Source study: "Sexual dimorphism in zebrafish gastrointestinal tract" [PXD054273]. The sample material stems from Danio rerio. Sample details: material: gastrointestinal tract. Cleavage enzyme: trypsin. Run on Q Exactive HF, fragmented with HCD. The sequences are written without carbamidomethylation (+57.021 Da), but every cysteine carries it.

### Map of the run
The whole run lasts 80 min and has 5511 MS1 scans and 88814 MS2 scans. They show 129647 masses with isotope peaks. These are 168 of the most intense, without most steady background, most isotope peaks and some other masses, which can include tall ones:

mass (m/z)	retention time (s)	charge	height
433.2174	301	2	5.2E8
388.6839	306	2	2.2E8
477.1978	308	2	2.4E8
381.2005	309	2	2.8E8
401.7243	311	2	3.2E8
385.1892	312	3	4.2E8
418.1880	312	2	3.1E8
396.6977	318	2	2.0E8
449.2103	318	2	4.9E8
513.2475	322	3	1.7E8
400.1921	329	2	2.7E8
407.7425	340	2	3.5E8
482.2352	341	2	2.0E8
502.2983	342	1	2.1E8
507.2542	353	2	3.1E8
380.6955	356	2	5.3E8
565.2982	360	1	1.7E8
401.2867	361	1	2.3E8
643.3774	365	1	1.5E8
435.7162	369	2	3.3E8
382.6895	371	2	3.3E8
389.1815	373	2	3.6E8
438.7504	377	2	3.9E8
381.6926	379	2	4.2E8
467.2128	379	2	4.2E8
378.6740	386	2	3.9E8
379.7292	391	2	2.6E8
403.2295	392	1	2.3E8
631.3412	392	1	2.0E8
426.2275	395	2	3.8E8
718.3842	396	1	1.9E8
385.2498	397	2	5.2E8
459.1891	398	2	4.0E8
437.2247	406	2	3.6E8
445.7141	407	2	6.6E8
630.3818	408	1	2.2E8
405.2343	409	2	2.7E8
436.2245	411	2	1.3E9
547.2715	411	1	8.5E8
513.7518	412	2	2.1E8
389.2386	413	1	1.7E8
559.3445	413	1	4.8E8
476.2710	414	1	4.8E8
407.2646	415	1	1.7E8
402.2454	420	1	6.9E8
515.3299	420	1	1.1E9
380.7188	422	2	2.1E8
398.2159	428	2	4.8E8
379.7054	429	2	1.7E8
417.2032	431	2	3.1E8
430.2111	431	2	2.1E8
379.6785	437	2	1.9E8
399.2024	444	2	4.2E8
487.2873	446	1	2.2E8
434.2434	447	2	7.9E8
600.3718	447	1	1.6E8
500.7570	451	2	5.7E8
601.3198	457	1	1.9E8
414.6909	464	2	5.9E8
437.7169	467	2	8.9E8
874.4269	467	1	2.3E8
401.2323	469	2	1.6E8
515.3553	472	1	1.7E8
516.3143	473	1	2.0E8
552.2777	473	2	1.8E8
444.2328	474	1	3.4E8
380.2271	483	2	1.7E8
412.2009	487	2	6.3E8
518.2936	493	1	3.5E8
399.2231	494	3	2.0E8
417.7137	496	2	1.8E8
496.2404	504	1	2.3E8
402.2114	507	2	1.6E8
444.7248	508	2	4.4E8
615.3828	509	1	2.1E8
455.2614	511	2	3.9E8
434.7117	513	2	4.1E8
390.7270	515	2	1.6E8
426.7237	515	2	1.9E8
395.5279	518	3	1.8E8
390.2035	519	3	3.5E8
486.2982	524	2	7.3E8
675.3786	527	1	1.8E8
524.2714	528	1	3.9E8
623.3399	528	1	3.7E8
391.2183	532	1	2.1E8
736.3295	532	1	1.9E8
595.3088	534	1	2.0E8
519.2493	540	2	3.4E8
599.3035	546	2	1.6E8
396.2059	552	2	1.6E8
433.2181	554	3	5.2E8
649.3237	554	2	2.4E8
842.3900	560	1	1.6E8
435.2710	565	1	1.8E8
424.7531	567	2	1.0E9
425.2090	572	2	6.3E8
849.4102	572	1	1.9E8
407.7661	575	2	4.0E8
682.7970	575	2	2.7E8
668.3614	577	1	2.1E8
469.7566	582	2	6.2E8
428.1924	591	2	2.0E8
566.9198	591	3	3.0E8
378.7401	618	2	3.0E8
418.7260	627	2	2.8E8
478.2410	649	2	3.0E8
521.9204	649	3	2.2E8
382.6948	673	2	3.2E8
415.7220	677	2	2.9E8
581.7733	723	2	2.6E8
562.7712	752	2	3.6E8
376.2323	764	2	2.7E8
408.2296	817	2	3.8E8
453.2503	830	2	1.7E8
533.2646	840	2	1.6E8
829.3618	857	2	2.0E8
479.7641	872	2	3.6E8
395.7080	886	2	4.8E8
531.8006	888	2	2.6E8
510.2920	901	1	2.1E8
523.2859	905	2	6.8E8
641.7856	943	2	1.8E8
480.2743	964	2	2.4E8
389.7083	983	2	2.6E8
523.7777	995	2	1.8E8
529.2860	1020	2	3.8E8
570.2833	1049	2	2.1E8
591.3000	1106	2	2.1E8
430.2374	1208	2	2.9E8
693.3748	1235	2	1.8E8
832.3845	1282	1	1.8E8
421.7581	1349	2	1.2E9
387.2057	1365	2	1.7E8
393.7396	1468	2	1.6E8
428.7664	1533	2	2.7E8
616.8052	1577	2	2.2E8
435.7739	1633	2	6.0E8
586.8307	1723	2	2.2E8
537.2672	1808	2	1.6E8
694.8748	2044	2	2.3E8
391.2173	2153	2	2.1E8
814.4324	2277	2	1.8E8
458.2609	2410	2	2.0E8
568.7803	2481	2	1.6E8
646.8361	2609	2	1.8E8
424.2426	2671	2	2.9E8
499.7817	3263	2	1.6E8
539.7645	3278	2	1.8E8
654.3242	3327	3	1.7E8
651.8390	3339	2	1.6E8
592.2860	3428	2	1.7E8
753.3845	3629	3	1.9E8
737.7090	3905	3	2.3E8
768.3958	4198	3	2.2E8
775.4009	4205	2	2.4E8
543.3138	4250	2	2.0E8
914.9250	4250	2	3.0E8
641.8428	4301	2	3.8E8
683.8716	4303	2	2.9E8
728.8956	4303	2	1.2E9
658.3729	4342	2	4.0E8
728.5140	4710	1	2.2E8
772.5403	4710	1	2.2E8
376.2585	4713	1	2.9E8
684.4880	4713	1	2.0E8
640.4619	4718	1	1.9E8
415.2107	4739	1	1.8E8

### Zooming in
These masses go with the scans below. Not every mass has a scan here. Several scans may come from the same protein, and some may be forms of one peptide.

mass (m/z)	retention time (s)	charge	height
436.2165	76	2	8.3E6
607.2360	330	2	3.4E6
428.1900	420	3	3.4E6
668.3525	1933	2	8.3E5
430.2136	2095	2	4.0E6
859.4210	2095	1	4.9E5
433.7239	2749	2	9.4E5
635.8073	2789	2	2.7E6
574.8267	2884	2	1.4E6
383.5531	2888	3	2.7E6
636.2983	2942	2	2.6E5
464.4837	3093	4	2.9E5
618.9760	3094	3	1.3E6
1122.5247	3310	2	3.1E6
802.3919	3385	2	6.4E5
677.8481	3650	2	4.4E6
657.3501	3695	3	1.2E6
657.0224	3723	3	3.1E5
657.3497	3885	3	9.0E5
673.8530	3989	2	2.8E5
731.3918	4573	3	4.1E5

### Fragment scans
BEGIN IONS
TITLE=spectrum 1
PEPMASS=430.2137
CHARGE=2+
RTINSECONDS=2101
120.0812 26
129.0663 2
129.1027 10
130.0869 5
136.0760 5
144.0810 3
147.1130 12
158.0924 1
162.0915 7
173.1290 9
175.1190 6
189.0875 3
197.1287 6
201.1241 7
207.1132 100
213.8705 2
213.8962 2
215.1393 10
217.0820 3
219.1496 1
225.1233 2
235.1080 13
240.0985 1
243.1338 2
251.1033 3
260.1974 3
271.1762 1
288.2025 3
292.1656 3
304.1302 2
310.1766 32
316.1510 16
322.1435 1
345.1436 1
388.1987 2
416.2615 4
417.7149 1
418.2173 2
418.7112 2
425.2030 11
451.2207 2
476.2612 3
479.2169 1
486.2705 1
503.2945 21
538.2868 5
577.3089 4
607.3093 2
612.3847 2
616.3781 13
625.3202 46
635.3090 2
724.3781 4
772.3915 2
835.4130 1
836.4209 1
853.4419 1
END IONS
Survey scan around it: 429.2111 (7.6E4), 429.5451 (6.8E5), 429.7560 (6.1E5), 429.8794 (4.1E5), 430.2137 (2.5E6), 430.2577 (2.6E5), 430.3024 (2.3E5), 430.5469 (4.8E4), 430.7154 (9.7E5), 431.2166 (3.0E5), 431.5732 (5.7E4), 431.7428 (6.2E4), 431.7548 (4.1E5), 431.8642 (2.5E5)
Interpreted peaks: 147.1130 y(1); 310.1766 y(2); 425.2030 y(3); 538.2868 y(4); 625.3202 y(5); 772.3915 y(6); 235.1080 b(2); 322.1435 b(3); 129.1027 y(1)-H2O; 130.0869 y(1)-NH3; 292.1656 y(2)-H2O; 607.3093 y(5)-H2O; 304.1302 b(3)-H2O; 207.1132 a(2); 173.1290 internal-SI-CO; 201.1241 internal-SI; 316.1510 internal-SID; 479.2169 internal-SIDY; 120.0812 immonium F; 136.0760 immonium Y
Candidates: {"SFSIDYK": "high"}

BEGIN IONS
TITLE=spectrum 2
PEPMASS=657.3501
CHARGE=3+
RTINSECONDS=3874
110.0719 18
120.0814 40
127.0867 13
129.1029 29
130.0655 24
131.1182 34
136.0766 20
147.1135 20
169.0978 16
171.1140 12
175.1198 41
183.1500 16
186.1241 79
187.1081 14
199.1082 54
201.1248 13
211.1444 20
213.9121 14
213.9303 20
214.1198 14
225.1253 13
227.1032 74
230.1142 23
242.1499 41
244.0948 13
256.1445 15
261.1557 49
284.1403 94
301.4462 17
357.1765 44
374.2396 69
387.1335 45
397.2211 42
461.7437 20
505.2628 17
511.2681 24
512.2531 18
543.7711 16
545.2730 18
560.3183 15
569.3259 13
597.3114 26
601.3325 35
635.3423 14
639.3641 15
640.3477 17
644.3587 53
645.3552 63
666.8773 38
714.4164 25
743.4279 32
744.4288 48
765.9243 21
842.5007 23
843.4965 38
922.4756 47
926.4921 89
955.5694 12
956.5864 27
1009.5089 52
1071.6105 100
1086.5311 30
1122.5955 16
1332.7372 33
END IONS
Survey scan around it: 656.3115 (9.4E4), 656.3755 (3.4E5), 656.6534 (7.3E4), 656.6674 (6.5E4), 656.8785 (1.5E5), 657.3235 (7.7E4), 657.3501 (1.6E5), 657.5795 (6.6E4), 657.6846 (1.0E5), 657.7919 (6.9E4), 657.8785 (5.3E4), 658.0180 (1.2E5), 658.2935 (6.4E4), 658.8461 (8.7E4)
Interpreted peaks: 175.1198 y(1); 597.3114 y(5); 922.4756 y(8); 461.7437 y(8)²⁺; 1009.5089 y(9); 505.2628 y(9)²⁺; 1122.5955 y(10); 1332.7372 y(12); 666.8773 y(12)²⁺; 765.9243 y(14)²⁺; 214.1198 b(2); 186.1241 a(2); 635.3423 internal-PEPTPL; 110.0719 immonium H
Candidates: {"NVPEPTPLISPLN(+0.98)GIHDR": "fairly high"}

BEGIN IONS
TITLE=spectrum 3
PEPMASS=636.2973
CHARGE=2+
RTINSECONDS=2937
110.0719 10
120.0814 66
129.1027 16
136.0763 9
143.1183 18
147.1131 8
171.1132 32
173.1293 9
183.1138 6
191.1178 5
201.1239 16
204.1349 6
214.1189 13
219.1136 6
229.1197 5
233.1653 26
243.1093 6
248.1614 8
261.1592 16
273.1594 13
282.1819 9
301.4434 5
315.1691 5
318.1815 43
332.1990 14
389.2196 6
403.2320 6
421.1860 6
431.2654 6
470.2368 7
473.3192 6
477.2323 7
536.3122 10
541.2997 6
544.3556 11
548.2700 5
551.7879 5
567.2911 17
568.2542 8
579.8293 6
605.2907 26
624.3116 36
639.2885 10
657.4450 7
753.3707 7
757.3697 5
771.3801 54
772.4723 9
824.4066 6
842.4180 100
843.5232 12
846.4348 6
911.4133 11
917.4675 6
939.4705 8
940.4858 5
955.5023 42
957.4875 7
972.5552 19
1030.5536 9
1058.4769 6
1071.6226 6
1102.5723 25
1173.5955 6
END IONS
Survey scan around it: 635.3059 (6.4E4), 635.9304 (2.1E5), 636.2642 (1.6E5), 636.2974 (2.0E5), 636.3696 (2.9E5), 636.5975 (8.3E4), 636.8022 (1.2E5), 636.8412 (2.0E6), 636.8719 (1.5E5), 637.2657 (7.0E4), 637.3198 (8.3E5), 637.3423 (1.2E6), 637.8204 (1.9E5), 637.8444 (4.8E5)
Interpreted peaks: 147.1131 y(1); 261.1592 y(2); 911.4133 y(8); 1058.4769 y(9); 214.1189 b(2); 129.1027 y(1)-H2O; 120.0814 immonium F; 136.0763 immonium Y
Candidates: {"VNFGSYIN(+0.98)DNK": "very low"}

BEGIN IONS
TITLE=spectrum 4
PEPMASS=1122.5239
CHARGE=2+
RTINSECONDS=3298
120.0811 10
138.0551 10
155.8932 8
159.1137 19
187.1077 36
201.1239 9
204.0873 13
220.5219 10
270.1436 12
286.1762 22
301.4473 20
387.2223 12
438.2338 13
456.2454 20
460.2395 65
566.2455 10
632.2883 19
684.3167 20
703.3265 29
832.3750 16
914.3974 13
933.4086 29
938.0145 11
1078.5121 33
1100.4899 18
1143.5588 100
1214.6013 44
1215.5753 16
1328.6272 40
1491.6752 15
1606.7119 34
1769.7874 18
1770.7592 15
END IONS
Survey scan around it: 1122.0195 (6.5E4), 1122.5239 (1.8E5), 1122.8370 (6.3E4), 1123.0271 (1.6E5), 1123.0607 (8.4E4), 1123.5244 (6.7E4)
Interpreted peaks: 460.2395 y(4); 632.2883 y(6); 703.3265 y(7); 832.3750 y(8); 933.4086 y(9); 1143.5588 y(11); 1214.6013 y(12); 1328.6272 y(13); 1491.6752 y(14); 1606.7119 y(15); 1769.7874 y(16); 1078.5121 y(20)²⁺; 187.1077 b(2); 286.1762 b(3); 387.2223 b(4); 1100.4899 b(10); 456.2454 b(5)-H2O; 159.1137 a(2); 201.1239 internal-VT
Candidates: {"SVVTSYDYNAPLTEAGDPTDK selected as M+1": "high"}

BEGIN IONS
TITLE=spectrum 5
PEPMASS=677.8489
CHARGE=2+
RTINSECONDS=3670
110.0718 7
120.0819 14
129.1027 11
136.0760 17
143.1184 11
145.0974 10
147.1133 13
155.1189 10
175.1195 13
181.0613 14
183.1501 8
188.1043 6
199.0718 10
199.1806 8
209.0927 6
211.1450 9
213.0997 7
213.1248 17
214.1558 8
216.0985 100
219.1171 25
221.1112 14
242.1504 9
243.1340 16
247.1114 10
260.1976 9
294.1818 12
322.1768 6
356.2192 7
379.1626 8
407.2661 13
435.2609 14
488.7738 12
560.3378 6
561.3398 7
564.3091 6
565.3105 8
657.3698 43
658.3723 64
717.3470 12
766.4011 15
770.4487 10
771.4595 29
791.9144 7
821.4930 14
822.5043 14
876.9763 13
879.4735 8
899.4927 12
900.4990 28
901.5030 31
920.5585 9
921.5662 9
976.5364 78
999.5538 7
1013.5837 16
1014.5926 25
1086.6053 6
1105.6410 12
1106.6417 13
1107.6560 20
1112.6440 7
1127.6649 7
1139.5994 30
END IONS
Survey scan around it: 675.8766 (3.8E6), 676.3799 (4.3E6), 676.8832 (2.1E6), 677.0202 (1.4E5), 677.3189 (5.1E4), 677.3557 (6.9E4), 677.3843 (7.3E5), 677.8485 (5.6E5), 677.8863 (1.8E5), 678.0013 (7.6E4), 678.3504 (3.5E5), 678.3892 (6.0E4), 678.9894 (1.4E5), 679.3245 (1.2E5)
Interpreted peaks: 147.1133 y(1); 260.1976 y(2); 766.4011 y(6); 976.5364 y(8); 488.7738 y(8)²⁺; 1139.5994 y(9); 216.0985 b(2); 379.1626 b(3); 129.1027 y(1)-H2O; 199.0718 b(2)-NH3; 188.1043 a(2); 717.3470 internal-PLTFEE; 120.0819 immonium F; 136.0760 immonium Y
Candidates: {"SQYPLTFEEIK": "high"}

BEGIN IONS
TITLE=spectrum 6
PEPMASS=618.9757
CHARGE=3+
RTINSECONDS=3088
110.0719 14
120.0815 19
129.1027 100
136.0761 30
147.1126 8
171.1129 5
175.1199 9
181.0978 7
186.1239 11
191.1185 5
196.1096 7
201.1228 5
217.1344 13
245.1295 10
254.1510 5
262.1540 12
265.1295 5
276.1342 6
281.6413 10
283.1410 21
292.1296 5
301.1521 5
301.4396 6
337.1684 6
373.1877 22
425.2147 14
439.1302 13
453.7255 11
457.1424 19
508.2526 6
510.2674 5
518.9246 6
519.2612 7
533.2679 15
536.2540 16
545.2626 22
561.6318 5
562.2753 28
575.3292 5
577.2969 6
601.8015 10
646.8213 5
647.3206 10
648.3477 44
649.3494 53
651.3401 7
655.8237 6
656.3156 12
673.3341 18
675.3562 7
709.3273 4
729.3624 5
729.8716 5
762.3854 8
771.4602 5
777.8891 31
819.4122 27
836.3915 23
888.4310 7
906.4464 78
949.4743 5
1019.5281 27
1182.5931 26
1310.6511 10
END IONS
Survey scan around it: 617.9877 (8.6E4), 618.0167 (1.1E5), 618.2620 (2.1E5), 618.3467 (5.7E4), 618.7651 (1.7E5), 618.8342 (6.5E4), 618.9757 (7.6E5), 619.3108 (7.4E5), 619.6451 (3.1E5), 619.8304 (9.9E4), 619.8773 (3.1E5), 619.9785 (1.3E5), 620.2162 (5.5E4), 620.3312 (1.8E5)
Interpreted peaks: 175.1199 y(1); 262.1540 y(2); 425.2147 y(3); 562.2753 y(4); 281.6413 y(4)²⁺; 675.3562 y(5); 762.3854 y(6); 819.4122 y(7); 906.4464 y(8); 453.7255 y(8)²⁺; 1019.5281 y(9); 510.2674 y(9)²⁺; 1182.5931 y(10); 1310.6511 y(11); 655.8237 y(11)²⁺; 729.3624 y(12)²⁺; 777.8891 y(13)²⁺; 518.9246 y(13)³⁺; 301.1521 b(3); 545.2626 b(5); 673.3341 b(6); 337.1684 b(6)²⁺; 836.3915 b(7); 949.4743 b(8); 647.3206 b(12)²⁺; 373.1877 y(6)-NH3²⁺; 888.4310 y(8)-H2O; 646.8213 y(11)-H2O²⁺; 283.1410 b(3)-H2O; 656.3156 b(6)-NH3; 186.1239 internal-GK; 201.1228 internal-IS; 217.1344 internal-PF-CO; 245.1295 internal-PF; 276.1342 internal-FQ; 292.1296 internal-QY; 536.2540 internal-PFQY; 110.0719 immonium H; 120.0815 immonium F; 136.0761 immonium Y; 519.2612 y(13)³⁺ M+1
Candidates: {"DGKPFQYISGSIHYSR": "high"}

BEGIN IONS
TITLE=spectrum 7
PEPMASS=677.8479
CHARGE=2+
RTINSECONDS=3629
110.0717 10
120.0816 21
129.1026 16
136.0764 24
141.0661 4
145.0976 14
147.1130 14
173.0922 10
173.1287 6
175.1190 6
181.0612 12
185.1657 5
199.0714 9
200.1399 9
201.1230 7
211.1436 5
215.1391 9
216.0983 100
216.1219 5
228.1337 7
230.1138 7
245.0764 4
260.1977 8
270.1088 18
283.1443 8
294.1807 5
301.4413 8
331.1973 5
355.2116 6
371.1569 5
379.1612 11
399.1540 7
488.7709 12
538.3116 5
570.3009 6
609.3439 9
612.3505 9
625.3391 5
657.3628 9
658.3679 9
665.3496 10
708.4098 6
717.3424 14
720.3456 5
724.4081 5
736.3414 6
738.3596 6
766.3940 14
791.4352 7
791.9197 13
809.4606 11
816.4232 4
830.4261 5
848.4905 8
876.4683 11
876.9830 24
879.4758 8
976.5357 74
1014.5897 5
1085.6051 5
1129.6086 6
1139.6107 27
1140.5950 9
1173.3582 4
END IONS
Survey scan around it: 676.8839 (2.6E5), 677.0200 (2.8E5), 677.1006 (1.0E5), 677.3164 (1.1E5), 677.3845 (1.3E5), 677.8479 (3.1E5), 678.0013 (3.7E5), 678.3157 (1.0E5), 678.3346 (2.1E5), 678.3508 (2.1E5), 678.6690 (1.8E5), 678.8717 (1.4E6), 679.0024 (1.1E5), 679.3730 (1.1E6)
The same precursor as scan 5. Shared peaks include that scan's b(2), b(3), y(1), y(2), y(6), y(8), y(8)²⁺ and y(9).
Interpreted peaks: 147.1130 y(1); 260.1977 y(2); 665.3496 y(5); 766.3940 y(6); 879.4758 y(7); 976.5357 y(8); 488.7709 y(8)²⁺; 1139.6107 y(9); 570.3009 y(9)²⁺; 216.0983 b(2); 379.1612 b(3); 129.1026 y(1)-H2O; 199.0714 b(2)-NH3; 211.1436 internal-PL; 215.1391 internal-LT; 717.3424 internal-PLTFEE; 120.0816 immonium F; 136.0764 immonium Y
Candidates: {"SQYPLTFEEIK": "high"}

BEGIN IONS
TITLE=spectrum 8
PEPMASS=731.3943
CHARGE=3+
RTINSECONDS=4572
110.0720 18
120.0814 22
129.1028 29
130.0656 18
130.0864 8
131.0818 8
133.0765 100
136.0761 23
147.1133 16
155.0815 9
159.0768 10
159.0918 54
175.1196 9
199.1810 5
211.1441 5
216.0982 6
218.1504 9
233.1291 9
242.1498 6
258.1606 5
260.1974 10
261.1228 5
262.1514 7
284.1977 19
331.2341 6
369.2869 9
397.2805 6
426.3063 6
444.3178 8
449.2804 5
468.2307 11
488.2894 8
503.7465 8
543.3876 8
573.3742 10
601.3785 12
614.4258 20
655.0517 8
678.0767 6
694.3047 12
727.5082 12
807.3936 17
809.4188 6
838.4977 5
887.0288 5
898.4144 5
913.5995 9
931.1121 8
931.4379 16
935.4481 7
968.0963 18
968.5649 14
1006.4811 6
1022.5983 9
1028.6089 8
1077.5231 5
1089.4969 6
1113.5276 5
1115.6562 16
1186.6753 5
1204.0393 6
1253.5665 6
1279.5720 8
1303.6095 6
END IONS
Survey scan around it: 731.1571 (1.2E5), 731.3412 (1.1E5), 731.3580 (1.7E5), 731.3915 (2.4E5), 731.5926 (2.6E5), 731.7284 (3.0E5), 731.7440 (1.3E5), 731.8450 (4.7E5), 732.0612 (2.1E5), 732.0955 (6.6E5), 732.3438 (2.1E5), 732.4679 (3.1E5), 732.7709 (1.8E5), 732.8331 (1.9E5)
Interpreted peaks: 147.1133 y(1); 218.1504 y(2); 331.2341 y(3); 444.3178 y(4); 543.3876 y(5); 614.4258 y(6); 727.5082 y(7); 913.5995 y(8); 1028.6089 y(9); 1115.6562 y(10); 1186.6753 y(11); 159.0768 b(2); 694.3047 b(6); 807.3936 b(7); 935.4481 b(8); 468.2307 b(8)²⁺; 1006.4811 b(9); 503.7465 b(9)²⁺; 1077.5231 b(10); 1279.5720 b(12); 129.1028 y(1)-H2O; 130.0864 y(1)-NH3; 426.3063 y(4)-H2O; 131.0818 a(2); 284.1977 internal-LAV; 397.2805 internal-LAVL; 136.0761 immonium Y; 159.0918 immonium W
Candidates: {"SADKEYLQAASDWLAVLLAK": "high"}

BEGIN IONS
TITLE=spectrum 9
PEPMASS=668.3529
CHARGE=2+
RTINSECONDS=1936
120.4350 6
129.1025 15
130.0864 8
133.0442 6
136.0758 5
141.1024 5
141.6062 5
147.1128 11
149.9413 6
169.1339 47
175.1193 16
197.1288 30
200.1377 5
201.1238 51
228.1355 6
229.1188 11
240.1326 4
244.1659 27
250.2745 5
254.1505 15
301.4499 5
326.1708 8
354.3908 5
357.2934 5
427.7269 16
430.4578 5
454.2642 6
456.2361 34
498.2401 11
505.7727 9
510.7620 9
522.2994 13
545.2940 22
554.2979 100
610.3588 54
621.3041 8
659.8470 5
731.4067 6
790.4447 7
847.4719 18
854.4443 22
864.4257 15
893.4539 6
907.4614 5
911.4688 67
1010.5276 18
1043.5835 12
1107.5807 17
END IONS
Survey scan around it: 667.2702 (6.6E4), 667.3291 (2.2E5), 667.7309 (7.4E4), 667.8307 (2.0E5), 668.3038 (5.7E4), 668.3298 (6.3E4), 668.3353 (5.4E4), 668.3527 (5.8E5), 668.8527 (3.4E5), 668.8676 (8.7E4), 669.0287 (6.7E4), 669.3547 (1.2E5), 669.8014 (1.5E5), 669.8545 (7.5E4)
Interpreted peaks: 147.1128 y(1); 244.1659 y(2); 610.3588 y(6); 854.4443 y(8); 427.7269 y(8)²⁺; 911.4688 y(9); 456.2361 y(9)²⁺; 1010.5276 y(10); 505.7727 y(10)²⁺; 1107.5807 y(11); 554.2979 y(11)²⁺; 229.1188 b(2); 326.1708 b(3); 129.1025 y(1)-H2O; 130.0864 y(1)-NH3; 790.4447 y(8)-CH4SO; 847.4719 y(9)-CH4SO; 893.4539 y(9)-H2O; 1043.5835 y(11)-CH4SO; 522.2994 y(11)-CH4SO²⁺; 545.2940 y(11)-H2O²⁺; 201.1238 a(2); 659.8470 p-NH3²⁺; 169.1339 internal-PV-CO; 197.1288 internal-PV; 254.1505 internal-PVG; 498.2401 internal-PVGPM(+15.99)
Candidates: {"DIPVGPM(+15.99)PPATPK": "high"}

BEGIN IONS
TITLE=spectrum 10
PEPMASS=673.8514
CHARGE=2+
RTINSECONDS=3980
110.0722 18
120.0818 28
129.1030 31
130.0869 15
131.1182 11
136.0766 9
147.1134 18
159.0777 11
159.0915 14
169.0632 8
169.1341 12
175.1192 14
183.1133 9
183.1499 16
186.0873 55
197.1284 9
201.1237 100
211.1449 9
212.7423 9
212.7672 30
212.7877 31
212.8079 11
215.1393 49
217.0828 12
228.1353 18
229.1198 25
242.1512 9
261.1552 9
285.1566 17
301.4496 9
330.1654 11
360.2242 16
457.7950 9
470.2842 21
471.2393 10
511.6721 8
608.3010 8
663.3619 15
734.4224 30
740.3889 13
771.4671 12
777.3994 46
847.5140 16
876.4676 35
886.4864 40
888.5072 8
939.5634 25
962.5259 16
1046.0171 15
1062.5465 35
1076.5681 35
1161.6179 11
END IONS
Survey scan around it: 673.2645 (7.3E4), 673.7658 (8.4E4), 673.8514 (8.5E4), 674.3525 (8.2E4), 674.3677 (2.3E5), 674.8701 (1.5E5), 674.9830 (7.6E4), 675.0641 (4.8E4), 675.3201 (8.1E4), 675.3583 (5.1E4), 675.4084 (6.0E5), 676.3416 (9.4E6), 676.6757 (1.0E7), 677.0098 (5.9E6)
Interpreted peaks: 175.1192 y(1); 663.3619 y(6); 777.3994 y(7); 876.4676 y(8); 1062.5465 y(9); 1161.6179 y(10); 186.0873 b(2); 285.1566 b(3); 471.2393 b(4); 169.0632 b(2)-NH3; 120.0818 immonium F; 159.0915 immonium W
Candidates: {"GQVWVNGFNLGR": "fairly high"}

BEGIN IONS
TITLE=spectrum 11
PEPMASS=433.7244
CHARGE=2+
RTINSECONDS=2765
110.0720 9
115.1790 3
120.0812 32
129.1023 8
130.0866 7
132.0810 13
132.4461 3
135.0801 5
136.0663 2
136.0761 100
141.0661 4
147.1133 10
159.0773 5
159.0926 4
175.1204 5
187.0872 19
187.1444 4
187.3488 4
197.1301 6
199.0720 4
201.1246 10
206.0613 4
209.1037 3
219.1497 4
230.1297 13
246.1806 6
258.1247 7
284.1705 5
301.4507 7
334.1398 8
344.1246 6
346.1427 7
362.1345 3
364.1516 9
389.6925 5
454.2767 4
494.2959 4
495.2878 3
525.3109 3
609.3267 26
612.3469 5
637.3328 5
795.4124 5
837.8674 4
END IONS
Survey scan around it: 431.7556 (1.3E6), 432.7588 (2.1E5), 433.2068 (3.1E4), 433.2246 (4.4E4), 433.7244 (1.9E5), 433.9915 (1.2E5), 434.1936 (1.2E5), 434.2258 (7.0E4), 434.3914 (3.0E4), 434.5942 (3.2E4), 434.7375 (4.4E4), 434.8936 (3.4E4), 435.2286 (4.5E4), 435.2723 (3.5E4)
Interpreted peaks: 147.1133 y(1); 246.1806 y(2); 494.2959 y(4); 609.3267 y(5); 795.4124 y(6); 258.1247 b(2); 129.1023 y(1)-H2O; 130.0866 y(1)-NH3; 389.6925 y(6)-NH3²⁺; 230.1297 a(2); 346.1427 internal-DTF-H2O; 364.1516 internal-DTF; 120.0812 immonium F; 159.0926 immonium W
Candidates: {"AWDTFVK": "high"}

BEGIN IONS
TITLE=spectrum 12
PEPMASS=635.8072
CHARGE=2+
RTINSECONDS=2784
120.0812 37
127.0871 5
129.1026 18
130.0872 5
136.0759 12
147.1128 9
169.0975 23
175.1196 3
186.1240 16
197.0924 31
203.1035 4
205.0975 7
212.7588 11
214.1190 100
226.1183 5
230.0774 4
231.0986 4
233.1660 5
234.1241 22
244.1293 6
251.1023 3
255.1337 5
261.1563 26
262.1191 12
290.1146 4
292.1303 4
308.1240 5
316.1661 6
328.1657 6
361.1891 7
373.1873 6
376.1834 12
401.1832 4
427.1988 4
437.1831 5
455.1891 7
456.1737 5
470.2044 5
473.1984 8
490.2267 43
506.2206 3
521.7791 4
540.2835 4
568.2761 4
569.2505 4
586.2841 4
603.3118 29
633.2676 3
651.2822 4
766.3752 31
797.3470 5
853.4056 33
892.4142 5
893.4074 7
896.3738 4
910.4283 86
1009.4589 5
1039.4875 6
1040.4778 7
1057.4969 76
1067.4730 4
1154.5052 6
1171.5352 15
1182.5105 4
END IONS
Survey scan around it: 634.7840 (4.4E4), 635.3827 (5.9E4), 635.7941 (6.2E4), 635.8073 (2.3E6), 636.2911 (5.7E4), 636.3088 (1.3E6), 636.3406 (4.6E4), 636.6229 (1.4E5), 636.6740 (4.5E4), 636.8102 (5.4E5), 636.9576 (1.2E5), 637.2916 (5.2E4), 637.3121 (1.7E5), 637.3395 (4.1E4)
Interpreted peaks: 147.1128 y(1); 261.1563 y(2); 376.1834 y(3); 490.2267 y(4); 603.3118 y(5); 766.3752 y(6); 853.4056 y(7); 910.4283 y(8); 1057.4969 y(9); 1171.5352 y(10); 214.1190 b(2); 361.1891 b(3); 129.1026 y(1)-H2O; 130.0872 y(1)-NH3; 244.1293 y(2)-NH3; 473.1984 y(4)-NH3; 892.4142 y(8)-H2O; 893.4074 y(8)-NH3; 1039.4875 y(9)-H2O; 1040.4778 y(9)-NH3; 1154.5052 y(10)-NH3; 197.0924 b(2)-NH3; 401.1832 b(4)-NH3; 651.2822 b(6)-NH3; 186.1240 a(2); 205.0975 internal-FG; 230.0774 internal-ND; 234.1241 internal-NF-CO; 251.1023 internal-SY; 262.1191 internal-NF; 290.1146 internal-GSY-H2O; 292.1303 internal-FGS; 308.1240 internal-GSY; 120.0812 immonium F; 136.0759 immonium Y
Candidates: {"VNFGSYINDNK": "high"}

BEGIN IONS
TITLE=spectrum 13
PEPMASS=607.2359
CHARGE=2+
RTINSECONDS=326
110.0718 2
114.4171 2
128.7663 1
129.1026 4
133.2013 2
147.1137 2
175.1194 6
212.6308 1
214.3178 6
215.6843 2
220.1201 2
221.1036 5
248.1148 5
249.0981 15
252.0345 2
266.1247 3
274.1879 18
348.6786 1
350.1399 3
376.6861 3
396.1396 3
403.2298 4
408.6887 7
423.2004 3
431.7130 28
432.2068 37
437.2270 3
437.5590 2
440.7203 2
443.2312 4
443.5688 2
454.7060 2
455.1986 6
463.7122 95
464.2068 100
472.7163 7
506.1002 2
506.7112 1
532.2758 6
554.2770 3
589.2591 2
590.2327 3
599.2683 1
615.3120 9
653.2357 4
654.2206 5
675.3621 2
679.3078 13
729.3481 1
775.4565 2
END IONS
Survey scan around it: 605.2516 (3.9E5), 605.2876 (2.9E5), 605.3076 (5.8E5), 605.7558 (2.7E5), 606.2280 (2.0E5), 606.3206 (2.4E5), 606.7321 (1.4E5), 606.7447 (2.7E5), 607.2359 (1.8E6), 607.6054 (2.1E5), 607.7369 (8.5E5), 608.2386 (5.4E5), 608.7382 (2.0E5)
Interpreted peaks: 175.1194 y(1); 532.2758 y(4); 679.3078 y(5); 615.3120 y(5)-CH4SO
Candidates: {"MNECM(+15.99)DIER": "very low"}

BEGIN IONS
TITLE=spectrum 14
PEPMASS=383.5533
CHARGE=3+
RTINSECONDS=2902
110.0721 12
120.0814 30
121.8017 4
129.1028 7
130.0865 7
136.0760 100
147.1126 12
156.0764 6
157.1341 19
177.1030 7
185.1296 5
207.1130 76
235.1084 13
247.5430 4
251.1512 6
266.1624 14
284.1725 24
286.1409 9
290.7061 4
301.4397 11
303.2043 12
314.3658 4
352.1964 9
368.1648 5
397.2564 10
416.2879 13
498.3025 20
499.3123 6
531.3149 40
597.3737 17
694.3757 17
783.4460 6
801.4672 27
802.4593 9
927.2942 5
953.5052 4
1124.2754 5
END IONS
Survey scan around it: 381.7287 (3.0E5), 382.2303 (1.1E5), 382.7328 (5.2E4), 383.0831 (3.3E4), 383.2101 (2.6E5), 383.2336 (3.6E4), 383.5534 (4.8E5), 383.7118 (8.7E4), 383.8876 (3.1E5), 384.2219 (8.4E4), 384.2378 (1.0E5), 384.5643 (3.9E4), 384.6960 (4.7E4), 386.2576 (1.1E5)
Interpreted peaks: 147.1126 y(1); 284.1725 y(2); 397.2564 y(3); 498.3025 y(4); 597.3737 y(5); 801.4672 y(7); 185.1296 b(2); 129.1028 y(1)-H2O; 130.0865 y(1)-NH3; 266.1624 y(2)-H2O; 783.4460 y(7)-H2O; 157.1341 a(2); 207.1130 internal-AY-CO; 235.1084 internal-AY; 251.1512 internal-LH; 352.1964 internal-TLH; 110.0721 immonium H; 120.0814 immonium F; 136.0760 immonium Y
Candidates: {"LAYGFVTLHK": "high"}

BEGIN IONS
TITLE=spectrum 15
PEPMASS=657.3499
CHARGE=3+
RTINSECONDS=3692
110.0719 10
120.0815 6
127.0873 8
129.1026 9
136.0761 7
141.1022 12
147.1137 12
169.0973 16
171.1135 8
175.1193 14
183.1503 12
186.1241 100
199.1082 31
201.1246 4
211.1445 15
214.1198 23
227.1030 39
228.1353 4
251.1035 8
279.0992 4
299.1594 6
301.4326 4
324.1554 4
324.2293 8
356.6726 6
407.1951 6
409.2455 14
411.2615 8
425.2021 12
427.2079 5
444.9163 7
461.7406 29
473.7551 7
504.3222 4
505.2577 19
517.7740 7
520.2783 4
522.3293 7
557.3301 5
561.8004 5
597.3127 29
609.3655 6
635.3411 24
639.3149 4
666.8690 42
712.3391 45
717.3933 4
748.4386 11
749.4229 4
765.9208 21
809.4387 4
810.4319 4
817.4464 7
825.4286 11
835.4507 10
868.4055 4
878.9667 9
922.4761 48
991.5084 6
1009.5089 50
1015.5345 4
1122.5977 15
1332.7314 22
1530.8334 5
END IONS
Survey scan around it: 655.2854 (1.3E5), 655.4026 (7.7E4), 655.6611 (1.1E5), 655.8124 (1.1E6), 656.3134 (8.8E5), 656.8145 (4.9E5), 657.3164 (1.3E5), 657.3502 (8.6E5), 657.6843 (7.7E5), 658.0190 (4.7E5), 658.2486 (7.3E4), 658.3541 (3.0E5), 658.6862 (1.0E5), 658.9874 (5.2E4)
The same precursor as scan 2, but 3 min earlier. Recurring here: that scan's y(8), y(8)²⁺, y(9), y(9)²⁺, y(10), y(12), y(12)²⁺ and y(14)²⁺.
Interpreted peaks: 175.1193 y(1); 427.2079 y(3); 597.3127 y(5); 299.1594 y(5)²⁺; 712.3391 y(6); 356.6726 y(6)²⁺; 825.4286 y(7); 922.4761 y(8); 461.7406 y(8)²⁺; 1009.5089 y(9); 505.2577 y(9)²⁺; 1122.5977 y(10); 561.8004 y(10)²⁺; 1332.7314 y(12); 666.8690 y(12)²⁺; 717.3933 y(13)²⁺; 1530.8334 y(14); 765.9208 y(14)²⁺; 878.9667 y(16)²⁺; 214.1198 b(2); 186.1241 a(2); 171.1135 internal-GI; 183.1503 internal-PL-CO; 199.1082 internal-PT; 201.1246 internal-IS; 211.1445 internal-PL; 227.1030 internal-PE; 324.1554 internal-PEP; 324.2293 internal-PLI; 409.2455 internal-PTPL; 411.2615 internal-PLIS; 425.2021 internal-PEPT; 522.3293 internal-PTPLI; 609.3655 internal-PTPLIS; 635.3411 internal-PEPTPL; 110.0719 immonium H
Candidates: {"NVPEPTPLISPLN(+0.98)GIHDR": "high"}

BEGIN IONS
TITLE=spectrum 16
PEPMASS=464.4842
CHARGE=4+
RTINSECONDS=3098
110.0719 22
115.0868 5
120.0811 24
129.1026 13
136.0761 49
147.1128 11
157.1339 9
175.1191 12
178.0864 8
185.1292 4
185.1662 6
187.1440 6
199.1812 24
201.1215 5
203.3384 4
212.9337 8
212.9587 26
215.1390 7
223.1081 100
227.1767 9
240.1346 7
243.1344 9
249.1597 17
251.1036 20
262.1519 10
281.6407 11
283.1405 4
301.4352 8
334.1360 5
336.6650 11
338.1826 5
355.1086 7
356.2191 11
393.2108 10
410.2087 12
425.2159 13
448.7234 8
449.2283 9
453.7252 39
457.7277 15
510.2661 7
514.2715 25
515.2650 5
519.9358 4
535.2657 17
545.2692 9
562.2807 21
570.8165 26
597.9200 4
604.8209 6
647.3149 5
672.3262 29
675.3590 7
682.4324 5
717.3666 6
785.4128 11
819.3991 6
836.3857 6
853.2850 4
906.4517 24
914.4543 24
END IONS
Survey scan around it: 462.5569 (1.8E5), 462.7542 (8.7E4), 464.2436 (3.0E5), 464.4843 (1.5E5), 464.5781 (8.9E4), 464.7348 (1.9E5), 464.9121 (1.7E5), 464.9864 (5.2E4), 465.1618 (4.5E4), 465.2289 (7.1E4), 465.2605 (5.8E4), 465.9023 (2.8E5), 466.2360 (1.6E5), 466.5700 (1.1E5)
Same neutral mass as scan 6, at another charge and at about the same time. Shared peaks include scan 6's y(3), y(4), y(4)²⁺, y(5), y(7), y(8), y(8)²⁺ and y(9)²⁺.
Interpreted peaks: 175.1191 y(1); 262.1519 y(2); 425.2159 y(3); 562.2807 y(4); 281.6407 y(4)²⁺; 675.3590 y(5); 338.1826 y(5)²⁺; 819.3991 y(7); 410.2087 y(7)²⁺; 906.4517 y(8); 453.7252 y(8)²⁺; 510.2661 y(9)²⁺; 545.2692 b(5); 836.3857 b(7); 283.1405 b(3)-H2O; 110.0719 immonium H; 120.0811 immonium F; 136.0761 immonium Y
Candidates: {"DGKPFQYISGSIHYSR": "high"}
Probably mixed in: SYLIEIHCISR/3 at m/z 464.24, with 251.1036 b(2); 535.2657 y(4); 672.3262 y(5); 785.4128 y(6); 914.4543 y(7)

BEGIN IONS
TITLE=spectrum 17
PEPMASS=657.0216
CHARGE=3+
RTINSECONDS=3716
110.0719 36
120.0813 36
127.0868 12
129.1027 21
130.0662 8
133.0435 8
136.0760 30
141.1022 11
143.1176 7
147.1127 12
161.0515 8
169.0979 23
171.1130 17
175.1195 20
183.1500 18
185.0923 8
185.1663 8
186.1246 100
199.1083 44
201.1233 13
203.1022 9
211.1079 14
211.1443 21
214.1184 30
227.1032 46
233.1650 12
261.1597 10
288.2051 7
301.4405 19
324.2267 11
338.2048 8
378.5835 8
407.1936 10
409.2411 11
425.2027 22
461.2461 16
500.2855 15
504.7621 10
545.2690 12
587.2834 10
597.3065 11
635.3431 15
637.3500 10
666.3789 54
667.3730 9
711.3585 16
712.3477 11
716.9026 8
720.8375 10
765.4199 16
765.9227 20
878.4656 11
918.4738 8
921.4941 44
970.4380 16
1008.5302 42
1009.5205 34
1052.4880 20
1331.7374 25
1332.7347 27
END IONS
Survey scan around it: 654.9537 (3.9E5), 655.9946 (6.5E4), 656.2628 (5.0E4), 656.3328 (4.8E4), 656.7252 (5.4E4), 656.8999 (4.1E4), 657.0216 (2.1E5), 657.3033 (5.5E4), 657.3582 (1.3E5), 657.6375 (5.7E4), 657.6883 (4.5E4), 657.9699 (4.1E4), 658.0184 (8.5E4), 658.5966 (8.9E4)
Against scan 15, the neutral mass is about 0.98 Da lighter. Recurring here: that scan's b(2), y(1) and y(5). Moved by the same mass, divided by the ion's charge: that scan's y(6) to 711.3585, y(8) to 921.4941, y(8)²⁺ to 461.2461, y(9) to 1008.5302, y(9)²⁺ to 504.7621.
Interpreted peaks: 175.1195 y(1); 597.3065 y(5); 711.3585 y(6); 921.4941 y(8); 461.2461 y(8)²⁺; 1008.5302 y(9); 504.7621 y(9)²⁺; 1331.7374 y(12); 666.3789 y(12)²⁺; 716.9026 y(13)²⁺; 765.4199 y(14)²⁺; 878.4656 y(16)²⁺; 214.1184 b(2); 186.1246 a(2); 324.2267 internal-PLI; 409.2411 internal-PTPL; 425.2027 internal-PEPT; 635.3431 internal-PEPTPL; 110.0719 immonium H; 765.9227 y(14)²⁺ M+1; 1332.7347 y(12) M+1
Candidates: {"NVPEPTPLISPLNGIHDR": "high"}

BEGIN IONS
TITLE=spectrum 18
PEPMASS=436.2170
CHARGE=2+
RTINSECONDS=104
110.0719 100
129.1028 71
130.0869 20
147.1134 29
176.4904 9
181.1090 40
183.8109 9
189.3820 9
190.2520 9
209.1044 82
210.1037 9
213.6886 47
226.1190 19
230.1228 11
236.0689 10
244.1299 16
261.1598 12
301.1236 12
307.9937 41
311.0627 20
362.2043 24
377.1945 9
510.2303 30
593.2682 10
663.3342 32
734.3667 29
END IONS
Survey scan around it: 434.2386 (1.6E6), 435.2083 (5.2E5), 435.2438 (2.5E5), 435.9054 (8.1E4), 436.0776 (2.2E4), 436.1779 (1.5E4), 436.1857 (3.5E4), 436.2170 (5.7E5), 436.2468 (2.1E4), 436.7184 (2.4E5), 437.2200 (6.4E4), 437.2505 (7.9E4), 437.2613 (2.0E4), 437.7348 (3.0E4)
Interpreted peaks: 147.1134 y(1); 261.1598 y(2); 362.2043 y(3); 663.3342 y(6); 734.3667 y(7); 209.1044 b(2); 510.2303 b(5); 129.1028 y(1)-H2O; 130.0869 y(1)-NH3; 244.1299 y(2)-NH3; 377.1945 b(4)-H2O; 593.2682 b(6)-H2O; 181.1090 a(2); 110.0719 immonium H
Candidates: {"HASVDTNK": "high"}

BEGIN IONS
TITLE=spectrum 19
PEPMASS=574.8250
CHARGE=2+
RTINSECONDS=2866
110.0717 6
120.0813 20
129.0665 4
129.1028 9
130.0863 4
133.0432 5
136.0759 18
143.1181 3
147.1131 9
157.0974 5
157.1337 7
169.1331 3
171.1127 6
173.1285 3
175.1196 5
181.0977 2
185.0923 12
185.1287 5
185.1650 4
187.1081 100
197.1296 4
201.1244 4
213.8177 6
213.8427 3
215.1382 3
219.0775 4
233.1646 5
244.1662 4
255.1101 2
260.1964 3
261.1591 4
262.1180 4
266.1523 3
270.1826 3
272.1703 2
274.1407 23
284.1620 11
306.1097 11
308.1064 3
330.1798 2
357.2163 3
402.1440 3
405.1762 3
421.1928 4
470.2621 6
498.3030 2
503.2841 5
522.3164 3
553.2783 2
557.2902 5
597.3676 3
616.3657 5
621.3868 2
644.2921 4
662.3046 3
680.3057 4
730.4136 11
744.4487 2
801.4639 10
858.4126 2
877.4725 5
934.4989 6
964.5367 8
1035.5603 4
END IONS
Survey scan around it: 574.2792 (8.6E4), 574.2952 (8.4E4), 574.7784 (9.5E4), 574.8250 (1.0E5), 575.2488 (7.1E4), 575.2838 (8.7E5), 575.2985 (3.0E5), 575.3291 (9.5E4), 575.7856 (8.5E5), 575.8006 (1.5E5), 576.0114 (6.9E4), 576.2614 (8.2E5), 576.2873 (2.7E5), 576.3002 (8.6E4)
The same neutral mass as scan 14, at another charge. Recurring here: scan 14's b(2), y(1), y(4), y(5) and y(7).
Interpreted peaks: 147.1131 y(1); 498.3030 y(4); 597.3676 y(5); 744.4487 y(6); 801.4639 y(7); 964.5367 y(8); 1035.5603 y(9); 185.1287 b(2); 129.1028 y(1)-H2O; 130.0863 y(1)-NH3; 330.1798 b(3)-H2O; 157.1337 a(2); 110.0717 immonium H; 120.0813 immonium F; 136.0759 immonium Y
Candidates: {"LAYGFVTLHK": "high"}
Probably mixed in: AGSGFNINELK/2 at m/z 575.30, with 129.0665 b(2); 260.1964 y(2); 503.2841 y(4); 616.3657 y(5); 730.4136 y(6); 934.4989 y(8)

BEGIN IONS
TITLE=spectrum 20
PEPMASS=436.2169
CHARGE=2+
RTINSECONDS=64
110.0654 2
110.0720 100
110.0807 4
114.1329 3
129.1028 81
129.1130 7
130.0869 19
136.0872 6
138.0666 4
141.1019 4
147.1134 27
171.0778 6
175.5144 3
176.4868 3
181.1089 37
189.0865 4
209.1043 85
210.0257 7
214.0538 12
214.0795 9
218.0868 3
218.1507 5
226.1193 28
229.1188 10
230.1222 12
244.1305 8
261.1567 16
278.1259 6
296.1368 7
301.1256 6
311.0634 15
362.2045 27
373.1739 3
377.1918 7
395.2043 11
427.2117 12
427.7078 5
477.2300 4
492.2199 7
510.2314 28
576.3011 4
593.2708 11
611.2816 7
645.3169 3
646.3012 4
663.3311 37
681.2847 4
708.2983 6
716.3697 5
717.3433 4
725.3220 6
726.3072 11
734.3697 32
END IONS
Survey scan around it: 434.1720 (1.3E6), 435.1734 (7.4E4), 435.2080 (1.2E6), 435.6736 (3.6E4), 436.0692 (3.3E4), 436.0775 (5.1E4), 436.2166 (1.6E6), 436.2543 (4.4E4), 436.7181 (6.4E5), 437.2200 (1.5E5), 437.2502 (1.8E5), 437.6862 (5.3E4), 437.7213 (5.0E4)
Same precursor as scan 18. Recurring here: that scan's b(2), b(5), y(1), y(2), y(3), y(6) and y(7).
Interpreted peaks: 147.1134 y(1); 261.1567 y(2); 362.2045 y(3); 477.2300 y(4); 576.3011 y(5); 663.3311 y(6); 734.3697 y(7); 209.1043 b(2); 296.1368 b(3); 395.2043 b(4); 510.2314 b(5); 611.2816 b(6); 725.3220 b(7); 129.1028 y(1)-H2O; 130.0869 y(1)-NH3; 244.1305 y(2)-NH3; 645.3169 y(6)-H2O; 646.3012 y(6)-NH3; 717.3433 y(7)-NH3; 278.1259 b(3)-H2O; 377.1918 b(4)-H2O; 492.2199 b(5)-H2O; 593.2708 b(6)-H2O; 708.2983 b(7)-NH3; 181.1089 a(2); 427.2117 p-H2O²⁺; 427.7078 p-NH3²⁺; 373.1739 internal-ASVD; 110.0720 immonium H
Candidates: {"HASVDTNK": "high"}

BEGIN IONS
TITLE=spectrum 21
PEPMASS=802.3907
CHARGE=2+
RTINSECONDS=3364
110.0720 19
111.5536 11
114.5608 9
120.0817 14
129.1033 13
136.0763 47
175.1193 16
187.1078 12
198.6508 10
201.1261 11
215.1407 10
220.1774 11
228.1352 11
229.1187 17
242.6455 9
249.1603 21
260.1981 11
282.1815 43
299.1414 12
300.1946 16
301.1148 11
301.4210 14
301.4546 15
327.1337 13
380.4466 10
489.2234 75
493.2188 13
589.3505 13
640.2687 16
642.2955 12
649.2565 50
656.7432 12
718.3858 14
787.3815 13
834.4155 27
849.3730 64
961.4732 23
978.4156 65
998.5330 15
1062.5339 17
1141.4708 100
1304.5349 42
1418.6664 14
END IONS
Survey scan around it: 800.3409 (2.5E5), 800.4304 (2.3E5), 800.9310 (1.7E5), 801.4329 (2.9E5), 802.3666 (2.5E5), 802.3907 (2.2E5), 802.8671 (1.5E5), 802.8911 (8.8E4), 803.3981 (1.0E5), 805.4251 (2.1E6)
Interpreted peaks: 175.1193 y(1); 493.2188 y(4); 834.4155 y(7); 1062.5339 y(9); 301.1148 b(3); 998.5330 y(9)-CH4SO
Candidates: {"QGDQLDILVENM(+15.99)GR": "fairly high"}
Probably mixed in: VSLYYESLCPGCR/2 at m/z 802.37, with 187.1078 b(2); 300.1946 b(3); 489.2234 y(4); 649.2565 y(5); 849.3730 y(7); 978.4156 y(8); 1141.4708 y(9); 1304.5349 y(10)

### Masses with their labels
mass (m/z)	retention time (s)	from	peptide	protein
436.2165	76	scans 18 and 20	HASVDTNK	glb1l
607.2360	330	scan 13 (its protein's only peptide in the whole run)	MNECM(+15.99)DIER (only a guess)	oacyl, if the peptide is right (rests on one peptide)
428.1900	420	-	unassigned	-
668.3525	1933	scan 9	DIPVGPM(+15.99)PPATPK	glb1l
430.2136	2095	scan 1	SFSIDYK	glb1l
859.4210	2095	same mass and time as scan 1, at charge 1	SFSIDYK	glb1l
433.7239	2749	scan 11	AWDTFVK	glb1l
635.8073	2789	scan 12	VNFGSYINDNK	glb1l
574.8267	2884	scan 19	LAYGFVTLHK	glb1l
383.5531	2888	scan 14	LAYGFVTLHK	glb1l
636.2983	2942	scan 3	VNFGSYIN(+0.98)DNK (only a guess)	glb1l, if the peptide is right
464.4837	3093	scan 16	DGKPFQYISGSIHYSR	glb1l
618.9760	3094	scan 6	DGKPFQYISGSIHYSR	glb1l
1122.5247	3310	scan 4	SVVTSYDYNAPLTEAGDPTDK selected as M+1	glb1l
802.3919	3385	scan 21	QGDQLDILVENM(+15.99)GR	glb1l
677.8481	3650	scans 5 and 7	SQYPLTFEEIK	glb1l
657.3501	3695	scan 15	NVPEPTPLISPLN(+0.98)GIHDR	glb1l
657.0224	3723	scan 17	NVPEPTPLISPLNGIHDR	glb1l
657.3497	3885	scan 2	NVPEPTPLISPLN(+0.98)GIHDR	glb1l
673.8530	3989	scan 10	GQVWVNGFNLGR	glb1l
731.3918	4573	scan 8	SADKEYLQAASDWLAVLLAK	glb1l

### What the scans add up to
- Scans 1, 2, 4, 5, 6, 7, 8, 9, 10, 11, 12, 14, 15, 16, 17, 18, 19, 20 and 21: 13 peptides of Beta-galactosidase-1-like protein precursor (glb1l, F1QXE8). These scans cover residues 26-32, 39-54, 144-163, 276-283, 323-343, 356-378, 397-407, 422-439, 466-490, 550-556 and 563-574 of its 629 residues. Scan 3 may belong here too.